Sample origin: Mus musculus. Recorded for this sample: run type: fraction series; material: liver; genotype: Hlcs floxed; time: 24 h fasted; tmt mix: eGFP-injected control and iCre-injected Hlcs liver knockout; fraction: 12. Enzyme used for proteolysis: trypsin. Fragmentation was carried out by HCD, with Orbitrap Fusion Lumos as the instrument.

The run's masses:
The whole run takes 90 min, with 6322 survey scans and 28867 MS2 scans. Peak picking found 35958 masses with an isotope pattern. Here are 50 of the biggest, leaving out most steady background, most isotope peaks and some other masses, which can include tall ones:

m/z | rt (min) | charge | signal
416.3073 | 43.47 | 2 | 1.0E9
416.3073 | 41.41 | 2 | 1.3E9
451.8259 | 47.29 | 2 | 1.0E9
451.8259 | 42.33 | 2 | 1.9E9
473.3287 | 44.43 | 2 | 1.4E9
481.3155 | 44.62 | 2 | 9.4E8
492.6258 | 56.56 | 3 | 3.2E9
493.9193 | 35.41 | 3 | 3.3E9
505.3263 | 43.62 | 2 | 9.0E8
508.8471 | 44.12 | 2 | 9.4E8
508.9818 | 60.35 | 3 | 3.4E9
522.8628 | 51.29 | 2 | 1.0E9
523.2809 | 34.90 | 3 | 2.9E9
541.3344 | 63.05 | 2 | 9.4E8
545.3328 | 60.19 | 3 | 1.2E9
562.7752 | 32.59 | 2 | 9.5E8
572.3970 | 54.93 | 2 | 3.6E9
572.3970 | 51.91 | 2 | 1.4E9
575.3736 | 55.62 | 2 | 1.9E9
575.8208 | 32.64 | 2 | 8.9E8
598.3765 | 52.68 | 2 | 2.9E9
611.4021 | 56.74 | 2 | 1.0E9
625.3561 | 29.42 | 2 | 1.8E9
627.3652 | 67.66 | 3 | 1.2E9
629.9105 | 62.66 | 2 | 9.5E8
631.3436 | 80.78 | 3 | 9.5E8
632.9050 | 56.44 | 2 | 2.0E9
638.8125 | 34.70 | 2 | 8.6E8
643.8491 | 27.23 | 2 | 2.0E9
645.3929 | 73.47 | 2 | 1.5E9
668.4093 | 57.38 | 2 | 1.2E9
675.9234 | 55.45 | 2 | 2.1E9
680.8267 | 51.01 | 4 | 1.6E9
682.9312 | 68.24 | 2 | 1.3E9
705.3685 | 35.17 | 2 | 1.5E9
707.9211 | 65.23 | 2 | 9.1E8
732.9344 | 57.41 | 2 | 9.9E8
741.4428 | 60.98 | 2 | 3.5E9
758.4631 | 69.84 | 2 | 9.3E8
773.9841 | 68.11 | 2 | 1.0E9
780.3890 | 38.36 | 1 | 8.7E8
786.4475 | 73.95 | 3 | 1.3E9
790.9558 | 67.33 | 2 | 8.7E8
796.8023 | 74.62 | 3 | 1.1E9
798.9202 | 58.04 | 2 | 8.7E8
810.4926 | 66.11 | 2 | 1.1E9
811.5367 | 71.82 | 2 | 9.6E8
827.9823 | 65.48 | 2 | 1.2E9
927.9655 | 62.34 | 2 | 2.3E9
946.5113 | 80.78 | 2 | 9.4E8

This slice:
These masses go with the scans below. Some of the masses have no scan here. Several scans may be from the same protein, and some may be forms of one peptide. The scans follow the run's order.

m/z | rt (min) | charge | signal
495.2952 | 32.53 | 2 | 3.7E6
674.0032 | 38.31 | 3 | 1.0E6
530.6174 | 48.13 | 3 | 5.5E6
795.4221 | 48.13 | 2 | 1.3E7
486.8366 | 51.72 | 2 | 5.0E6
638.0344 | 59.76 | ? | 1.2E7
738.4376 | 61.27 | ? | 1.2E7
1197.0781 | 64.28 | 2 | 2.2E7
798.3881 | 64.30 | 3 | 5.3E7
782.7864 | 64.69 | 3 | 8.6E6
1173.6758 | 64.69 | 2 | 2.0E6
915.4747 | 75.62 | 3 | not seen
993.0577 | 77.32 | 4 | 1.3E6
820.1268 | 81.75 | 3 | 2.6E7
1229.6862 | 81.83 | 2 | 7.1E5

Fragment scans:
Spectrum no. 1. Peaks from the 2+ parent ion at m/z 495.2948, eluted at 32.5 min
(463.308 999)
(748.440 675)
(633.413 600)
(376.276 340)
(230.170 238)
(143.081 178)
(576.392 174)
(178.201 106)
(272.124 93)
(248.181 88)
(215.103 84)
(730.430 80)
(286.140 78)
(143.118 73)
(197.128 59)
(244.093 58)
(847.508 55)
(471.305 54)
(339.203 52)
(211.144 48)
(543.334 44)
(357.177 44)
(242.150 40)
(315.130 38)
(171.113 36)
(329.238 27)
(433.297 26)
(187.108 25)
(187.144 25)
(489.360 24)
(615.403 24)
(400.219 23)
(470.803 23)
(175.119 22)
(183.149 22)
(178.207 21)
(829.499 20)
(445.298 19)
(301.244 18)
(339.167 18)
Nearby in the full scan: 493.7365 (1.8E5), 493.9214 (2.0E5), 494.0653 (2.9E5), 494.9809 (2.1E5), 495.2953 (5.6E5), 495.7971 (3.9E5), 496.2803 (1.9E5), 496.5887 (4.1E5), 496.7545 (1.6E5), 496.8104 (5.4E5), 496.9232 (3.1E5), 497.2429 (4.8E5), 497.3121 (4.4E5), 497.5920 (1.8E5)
Annotated peaks: 143.081 b2 | 143.118 internal-AV-CO | 171.113 internal-AV | 187.108 internal-VD-CO | 215.103 internal-VD | 230.170 tag ion | 242.150 b3 | 272.124 internal-VDG | 286.140 internal-AVD | 339.167 b4-H2O | 357.177 b4 | 376.276 y1 | 445.298 y2-H2O | 463.308 y2 | 576.392 y3 | 615.403 y4-H2O | 633.413 y4 | 730.430 y5-H2O | 748.440 y5 | 829.499 y6-H2O | 847.508 y6
Match: AAVDGLSK(tmt) - near certain, 99%
From: Aminoacyl tRNA synthase complex-interacting multifunctional protein 2 (Aimp2, Q8R010)

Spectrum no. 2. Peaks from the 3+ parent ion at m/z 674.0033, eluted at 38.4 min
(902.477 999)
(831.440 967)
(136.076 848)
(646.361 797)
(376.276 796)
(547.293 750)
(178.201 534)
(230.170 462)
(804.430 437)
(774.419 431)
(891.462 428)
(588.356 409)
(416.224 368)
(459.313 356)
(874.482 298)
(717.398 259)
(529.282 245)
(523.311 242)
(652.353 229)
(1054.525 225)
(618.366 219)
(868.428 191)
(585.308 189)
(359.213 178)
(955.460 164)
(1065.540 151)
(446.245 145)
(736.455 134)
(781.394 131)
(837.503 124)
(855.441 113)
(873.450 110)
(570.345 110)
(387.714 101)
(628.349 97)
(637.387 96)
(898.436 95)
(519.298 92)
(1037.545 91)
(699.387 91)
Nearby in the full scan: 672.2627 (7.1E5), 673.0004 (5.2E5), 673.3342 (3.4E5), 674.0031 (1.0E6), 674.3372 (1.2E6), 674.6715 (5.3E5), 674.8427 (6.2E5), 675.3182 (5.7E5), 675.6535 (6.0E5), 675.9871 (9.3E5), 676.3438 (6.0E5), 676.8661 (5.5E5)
Annotated peaks: 136.076 Imm-Y | 230.170 tag ion | 359.213 b1 | 376.276 y1 | 446.245 b2 | 459.313 y2-CH4SO | 519.298 a3 | 523.311 y2 | 529.282 b3-H2O | 547.293 b3 | 588.356 y3-CH4SO | 618.366 a4 | 628.349 b4-H2O | 646.361 b4 | 652.353 y3 | 717.398 y4-CH4SO | 774.419 b5 | 781.394 y4 | 804.430 y5-CH4SO | 831.440 b6 | 868.428 y5 | 874.482 a7 | 891.462 y6-CH4SO | 902.477 b7 | 955.460 y6 | 1037.545 a8 | 1054.525 y7-CH4SO | 1065.540 b8
Match: (tmt)-ESTVQGAYSSEEM(ox)K(tmt) - near certain, 99%
From: General transcription factor IIE subunit 1 (Gtf2e1, Q9D0D5)

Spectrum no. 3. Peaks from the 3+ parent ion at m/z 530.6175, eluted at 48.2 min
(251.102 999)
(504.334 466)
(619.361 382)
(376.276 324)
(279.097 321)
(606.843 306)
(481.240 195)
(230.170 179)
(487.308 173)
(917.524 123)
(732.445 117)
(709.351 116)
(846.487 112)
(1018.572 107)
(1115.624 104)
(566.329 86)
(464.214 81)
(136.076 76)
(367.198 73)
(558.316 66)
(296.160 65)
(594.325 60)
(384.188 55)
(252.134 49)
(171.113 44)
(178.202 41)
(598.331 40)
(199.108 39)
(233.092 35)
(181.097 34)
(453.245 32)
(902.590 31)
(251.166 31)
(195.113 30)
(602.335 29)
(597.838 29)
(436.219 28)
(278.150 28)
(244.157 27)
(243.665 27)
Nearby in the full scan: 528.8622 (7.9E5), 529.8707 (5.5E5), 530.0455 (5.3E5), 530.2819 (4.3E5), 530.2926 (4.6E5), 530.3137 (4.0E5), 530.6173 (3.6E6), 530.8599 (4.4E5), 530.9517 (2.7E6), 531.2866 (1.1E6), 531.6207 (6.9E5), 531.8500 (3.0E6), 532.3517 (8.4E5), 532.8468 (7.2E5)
Annotated peaks: 136.076 Imm-Y | 171.113 internal-PT-CO | 181.097 internal-PT-H2O | 195.113 internal-PP | 199.108 internal-PT | 230.170 tag ion | 244.157 y2-NH3(2+) | 251.102 a2 | 278.150 internal-PPT-H2O | 279.097 b2 | 296.160 internal-PPT | 367.198 internal-PPTA | 376.276 y1 | 384.188 internal-PTAN | 481.240 internal-PPTAN | 487.308 y2-NH3 | 504.334 y2 | 558.316 y8(2+) | 594.325 internal-PPTANL | 597.838 y9-H2O(2+) | 598.331 y9-NH3(2+) | 602.335 y3-NH3 | 606.843 y9(2+) | 619.361 y3 | 732.445 y4 | 846.487 y5 | 917.524 y6 | 1018.572 y7 | 1115.624 y8
Match: DYVPPTANLDQK(tmt) - near certain, 99%
From: Staphylococcal nuclease domain-containing protein 1 (Snd1, Q78PY7)

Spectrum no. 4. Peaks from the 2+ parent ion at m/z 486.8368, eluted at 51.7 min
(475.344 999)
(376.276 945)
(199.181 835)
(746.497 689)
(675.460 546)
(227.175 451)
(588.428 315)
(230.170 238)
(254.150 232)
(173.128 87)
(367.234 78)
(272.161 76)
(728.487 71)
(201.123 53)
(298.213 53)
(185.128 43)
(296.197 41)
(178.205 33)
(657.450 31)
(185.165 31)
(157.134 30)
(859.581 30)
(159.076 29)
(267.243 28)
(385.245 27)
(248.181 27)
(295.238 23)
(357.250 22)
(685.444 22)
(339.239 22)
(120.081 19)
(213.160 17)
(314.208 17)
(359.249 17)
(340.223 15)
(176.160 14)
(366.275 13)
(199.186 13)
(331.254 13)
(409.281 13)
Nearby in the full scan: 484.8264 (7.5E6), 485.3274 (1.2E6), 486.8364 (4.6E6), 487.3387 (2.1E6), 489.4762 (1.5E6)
Annotated peaks: 157.134 internal-LA-CO | 159.076 internal-AS | 173.128 internal-SL-CO | 185.128 internal-LA | 185.165 internal-LV-CO | 199.181 a2 | 201.123 internal-SL | 213.160 internal-LV | 227.175 b2 | 230.170 tag ion | 254.150 internal-LAS-H2O | 272.161 internal-LAS | 298.213 b3 | 357.250 a4 | 359.249 y1-NH3 | 367.234 b4-H2O | 376.276 y1 | 385.245 b4 | 475.344 y2 | 588.428 y3 | 657.450 y4-H2O | 675.460 y4 | 728.487 y5-H2O | 746.497 y5 | 859.581 y6
Match: LLASLVK(tmt) - near certain, 99%
From: Transcription intermediary factor 1-beta (Trim28, Q62318)

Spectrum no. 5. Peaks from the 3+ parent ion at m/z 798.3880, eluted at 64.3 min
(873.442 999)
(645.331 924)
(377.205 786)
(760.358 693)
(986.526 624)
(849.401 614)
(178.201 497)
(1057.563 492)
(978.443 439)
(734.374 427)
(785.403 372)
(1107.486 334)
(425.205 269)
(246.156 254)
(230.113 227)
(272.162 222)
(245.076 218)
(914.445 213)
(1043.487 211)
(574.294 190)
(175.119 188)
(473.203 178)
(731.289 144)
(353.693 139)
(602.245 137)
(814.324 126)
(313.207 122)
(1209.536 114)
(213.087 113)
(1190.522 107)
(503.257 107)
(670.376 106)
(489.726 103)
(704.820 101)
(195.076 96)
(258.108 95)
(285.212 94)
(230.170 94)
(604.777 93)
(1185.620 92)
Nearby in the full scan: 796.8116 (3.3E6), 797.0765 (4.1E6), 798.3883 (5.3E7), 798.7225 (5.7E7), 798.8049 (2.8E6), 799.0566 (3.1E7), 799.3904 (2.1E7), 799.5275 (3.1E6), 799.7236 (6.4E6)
Annotated peaks: 175.119 y1 | 230.113 internal-TQ | 230.170 tag ion | 245.076 internal-DE | 246.156 y2 | 258.108 internal-QE | 377.205 b1 | 473.203 internal-PPYD | 503.257 y4 | 574.294 y5 | 602.245 internal-PPYDE | 645.331 y6 | 670.376 b4-CH4SO | 731.289 internal-PPYDEE | 734.374 b4 | 760.358 y7 | 785.403 b5-CH4SO | 849.401 b5 | 873.442 y8 | 914.445 b6-CH4SO | 978.443 b6 | 986.526 y9 | 1043.487 b7-CH4SO | 1057.563 y10 | 1107.486 b7 | 1185.620 y11 | 1190.522 b8-H2O
Match: (tmt)-M(ox)PPYDEETQAIIDAAQEAR - near certain, 99%
From: Glucosidase 2 subunit beta (Prkcsh, O08795)

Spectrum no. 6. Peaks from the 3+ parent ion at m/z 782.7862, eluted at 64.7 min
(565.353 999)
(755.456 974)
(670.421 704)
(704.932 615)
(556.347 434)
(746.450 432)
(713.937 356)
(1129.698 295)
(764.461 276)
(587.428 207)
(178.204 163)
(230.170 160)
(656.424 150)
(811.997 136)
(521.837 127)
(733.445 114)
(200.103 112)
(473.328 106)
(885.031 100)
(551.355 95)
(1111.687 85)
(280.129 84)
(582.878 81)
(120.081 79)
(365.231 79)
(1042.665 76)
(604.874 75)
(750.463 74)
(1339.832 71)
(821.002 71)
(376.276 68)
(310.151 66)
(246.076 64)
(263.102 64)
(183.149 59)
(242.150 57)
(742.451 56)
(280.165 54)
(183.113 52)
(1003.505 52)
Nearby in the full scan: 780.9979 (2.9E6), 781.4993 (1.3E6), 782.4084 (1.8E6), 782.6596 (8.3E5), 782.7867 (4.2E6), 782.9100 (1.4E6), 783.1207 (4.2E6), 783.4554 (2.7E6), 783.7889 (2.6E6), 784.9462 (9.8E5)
Annotated peaks: 120.081 Imm-F | 200.103 internal-QA | 230.170 tag ion | 242.150 internal-IQ | 263.102 y2-NH3 | 280.129 y2 | 521.837 b6(2+) | 556.347 b7-H2O(2+) | 565.353 b7(2+) | 587.428 b1 | 604.874 b8-H2O(2+) | 670.421 b9(2+) | 704.932 b10-H2O(2+) | 713.937 b10(2+) | 755.456 b11-H2O(2+) | 764.461 b11(2+) | 811.997 b12-H2O(2+) | 821.002 b12(2+) | 885.031 b13(2+) | 1042.665 b6 | 1111.687 b7-H2O | 1129.698 b7 | 1339.832 b9
Match: (tmt)-K(tmt)PIGSTSPISTIQAQVNF - near certain, 99%
From: Complement component C8 gamma chain (C8g, Q8VCG4)

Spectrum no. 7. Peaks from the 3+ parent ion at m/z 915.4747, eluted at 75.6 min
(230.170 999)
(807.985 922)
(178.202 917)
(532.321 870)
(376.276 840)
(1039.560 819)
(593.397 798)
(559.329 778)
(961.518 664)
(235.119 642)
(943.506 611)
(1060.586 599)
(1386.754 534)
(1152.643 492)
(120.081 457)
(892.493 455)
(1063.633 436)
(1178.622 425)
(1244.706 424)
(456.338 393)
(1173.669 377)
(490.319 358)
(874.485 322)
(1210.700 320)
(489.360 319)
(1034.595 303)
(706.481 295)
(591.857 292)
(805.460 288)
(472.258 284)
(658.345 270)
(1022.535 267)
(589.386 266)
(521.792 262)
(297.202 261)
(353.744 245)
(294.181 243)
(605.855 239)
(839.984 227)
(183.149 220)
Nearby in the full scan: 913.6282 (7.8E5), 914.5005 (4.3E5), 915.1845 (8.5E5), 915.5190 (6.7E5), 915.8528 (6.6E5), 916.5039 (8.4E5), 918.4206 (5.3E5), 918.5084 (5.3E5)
Annotated peaks: 120.081 Imm-F | 230.170 tag ion | 376.276 y1 | 874.485 b6 | 943.506 b7-H2O | 961.518 b7
Match: (tmt)-LSPPYSSPQEFAQ(deam)DVGRMFK(tmt) as its M+1 isotope - toss-up, 45%; or (tmt)-LSPPYSSPQEFAQDVGRMFK(tmt) as its M+2 isotope - long shot, 10%; or (tmt)-LSPPYSSPQ(deam)EFAQDVGRMFK(tmt) as its M+1 isotope - long shot, 5%
A deamidated peptide is hard to tell from a heavier isotope of the unmodified one.
From: Transcription intermediary factor 1-beta (Trim28, Q62318), if the peptide is right

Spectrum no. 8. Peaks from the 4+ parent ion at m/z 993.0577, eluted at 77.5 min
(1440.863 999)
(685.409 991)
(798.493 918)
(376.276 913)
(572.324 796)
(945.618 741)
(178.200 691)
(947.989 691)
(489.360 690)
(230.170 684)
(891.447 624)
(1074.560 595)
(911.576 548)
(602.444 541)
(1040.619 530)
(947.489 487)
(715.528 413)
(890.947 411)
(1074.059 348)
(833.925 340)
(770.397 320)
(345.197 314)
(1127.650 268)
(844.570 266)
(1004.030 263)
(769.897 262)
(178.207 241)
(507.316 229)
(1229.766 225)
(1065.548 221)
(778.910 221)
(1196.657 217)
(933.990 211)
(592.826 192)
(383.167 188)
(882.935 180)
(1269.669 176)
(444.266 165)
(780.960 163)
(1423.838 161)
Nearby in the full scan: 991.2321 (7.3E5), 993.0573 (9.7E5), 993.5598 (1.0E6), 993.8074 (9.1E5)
Annotated peaks: 230.170 tag ion | 345.197 b1 | 376.276 y1 | 383.167 internal-PNGN | 444.266 b2 | 489.360 y2 | 572.324 b3 | 602.444 y3 | 685.409 b4 | 715.528 y4 | 769.897 b11(2+) | 770.397 b11(2+) isotope | 798.493 b5 | 833.925 b12(2+) | 844.570 y5 | 890.947 b13(2+) | 891.447 b13(2+) isotope | 911.576 b6 | 945.618 y6 | 947.489 b14(2+) | 947.989 b14(2+) isotope | 1004.030 b15(2+) | 1040.619 b7 | 1074.059 b17-H2O(2+) | 1074.560 b17-NH3(2+) | 1127.650 b8 | 1229.766 y9 | 1269.669 b9-H2O | 1423.838 y11-NH3 | 1440.863 y11
Match: (tmt)-DVQIILESC(cam)HNQNLLGTILHPNGNITELLLK(tmt) as its M+1 isotope - near certain, 99%
From: Staphylococcal nuclease domain-containing protein 1 (Snd1, Q78PY7)

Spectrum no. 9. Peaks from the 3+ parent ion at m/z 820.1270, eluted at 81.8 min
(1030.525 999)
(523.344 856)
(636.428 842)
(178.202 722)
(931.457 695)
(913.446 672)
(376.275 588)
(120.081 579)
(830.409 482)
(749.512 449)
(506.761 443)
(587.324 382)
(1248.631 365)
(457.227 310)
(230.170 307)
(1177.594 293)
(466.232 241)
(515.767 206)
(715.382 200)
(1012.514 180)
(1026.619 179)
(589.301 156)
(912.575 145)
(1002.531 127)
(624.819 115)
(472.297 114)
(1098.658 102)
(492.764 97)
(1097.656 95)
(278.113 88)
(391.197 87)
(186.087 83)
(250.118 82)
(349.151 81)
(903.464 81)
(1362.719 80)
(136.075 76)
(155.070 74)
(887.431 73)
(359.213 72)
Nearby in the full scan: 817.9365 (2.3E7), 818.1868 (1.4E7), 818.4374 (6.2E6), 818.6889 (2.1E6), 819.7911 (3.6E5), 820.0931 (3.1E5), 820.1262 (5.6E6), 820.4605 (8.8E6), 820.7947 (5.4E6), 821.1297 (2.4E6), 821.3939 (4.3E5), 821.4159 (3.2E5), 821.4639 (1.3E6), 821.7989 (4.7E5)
Annotated peaks: 120.081 Imm-F | 136.075 Imm-Y | 186.087 internal-AN | 230.170 tag ion | 250.118 internal-NY-CO | 278.113 internal-NY | 349.151 internal-ANY | 359.213 b1 | 376.275 y1 | 391.197 internal-NYI | 472.297 b2 | 523.344 y2 | 587.324 b3 | 636.428 y3 | 715.382 b4 | 749.512 y4 | 830.409 b5 | 903.464 a6 | 912.575 y5 | 913.446 b6-H2O | 931.457 b6 | 1002.531 a7 | 1012.514 b7-H2O | 1026.619 y6 | 1030.525 b7 | 1097.656 y7 | 1098.658 y7 isotope | 1177.594 b8 | 1248.631 b9
Match: (tmt)-ELDQDTVFALANYILFK(tmt) - near certain, 99%
From: Alpha-1-antitrypsin 1-2 (Serpina1b, P22599)

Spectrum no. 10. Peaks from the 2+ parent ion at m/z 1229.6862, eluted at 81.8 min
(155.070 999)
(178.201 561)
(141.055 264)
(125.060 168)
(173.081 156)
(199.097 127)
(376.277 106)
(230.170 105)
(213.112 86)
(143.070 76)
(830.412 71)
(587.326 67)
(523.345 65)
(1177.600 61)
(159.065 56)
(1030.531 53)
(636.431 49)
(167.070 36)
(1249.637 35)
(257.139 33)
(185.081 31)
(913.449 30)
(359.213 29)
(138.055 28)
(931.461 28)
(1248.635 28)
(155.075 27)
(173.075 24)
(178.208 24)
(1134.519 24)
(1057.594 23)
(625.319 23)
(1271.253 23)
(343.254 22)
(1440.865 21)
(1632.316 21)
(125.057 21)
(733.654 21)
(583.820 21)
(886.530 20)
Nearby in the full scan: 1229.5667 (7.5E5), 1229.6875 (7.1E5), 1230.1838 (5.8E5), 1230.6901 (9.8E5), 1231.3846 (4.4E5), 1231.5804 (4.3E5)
The same neutral mass as scan 9, in a different charge state and at about the same time. Recurring here: that scan's b5, b6, b7, b8, b9, y1, y2 and y3.
Annotated peaks: 230.170 tag ion | 359.213 b1 | 376.277 y1 | 523.345 y2 | 587.326 b3 | 636.431 y3 | 830.412 b5 | 913.449 b6-H2O | 931.461 b6 | 1030.531 b7 | 1177.600 b8 | 1248.635 b9 | 1249.637 b9 isotope
Match: (tmt)-ELDQDTVFALANYILFK(tmt) - near certain, 99%
From: Alpha-1-antitrypsin 1-2 (Serpina1b, P22599)

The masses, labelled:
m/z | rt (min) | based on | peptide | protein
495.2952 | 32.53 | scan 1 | AAVDGLSK(tmt) | Aimp2
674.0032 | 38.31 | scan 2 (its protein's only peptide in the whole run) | (tmt)-ESTVQGAYSSEEM(ox)K(tmt) | Gtf2e1 (rests on one peptide)
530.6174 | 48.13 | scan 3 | DYVPPTANLDQK(tmt) | Snd1
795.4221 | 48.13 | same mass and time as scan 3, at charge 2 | DYVPPTANLDQK(tmt) | Snd1
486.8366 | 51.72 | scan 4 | LLASLVK(tmt) | Trim28
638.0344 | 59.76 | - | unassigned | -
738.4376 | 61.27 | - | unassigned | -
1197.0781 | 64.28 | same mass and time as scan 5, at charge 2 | (tmt)-M(ox)PPYDEETQAIIDAAQEAR | Prkcsh
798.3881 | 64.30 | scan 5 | (tmt)-M(ox)PPYDEETQAIIDAAQEAR | Prkcsh
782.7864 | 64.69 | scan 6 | (tmt)-K(tmt)PIGSTSPISTIQAQVNF | C8g
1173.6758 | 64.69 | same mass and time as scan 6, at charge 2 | (tmt)-K(tmt)PIGSTSPISTIQAQVNF | C8g
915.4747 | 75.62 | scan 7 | (tmt)-LSPPYSSPQEFAQ(deam)DVGRMFK(tmt) as its M+1 isotope (only a guess) | Trim28, if the peptide is right
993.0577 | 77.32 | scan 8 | (tmt)-DVQIILESC(cam)HNQNLLGTILHPNGNITELLLK(tmt) as its M+1 isotope | Snd1
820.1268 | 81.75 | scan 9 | (tmt)-ELDQDTVFALANYILFK(tmt) | Serpina1b
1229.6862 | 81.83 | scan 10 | (tmt)-ELDQDTVFALANYILFK(tmt) | Serpina1b

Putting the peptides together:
- Scans 3 and 8: 2 peptides of Staphylococcal nuclease domain-containing protein 1 (Snd1, Q78PY7). These scans cover residues 260-290 and 328-339 of its 910 residues.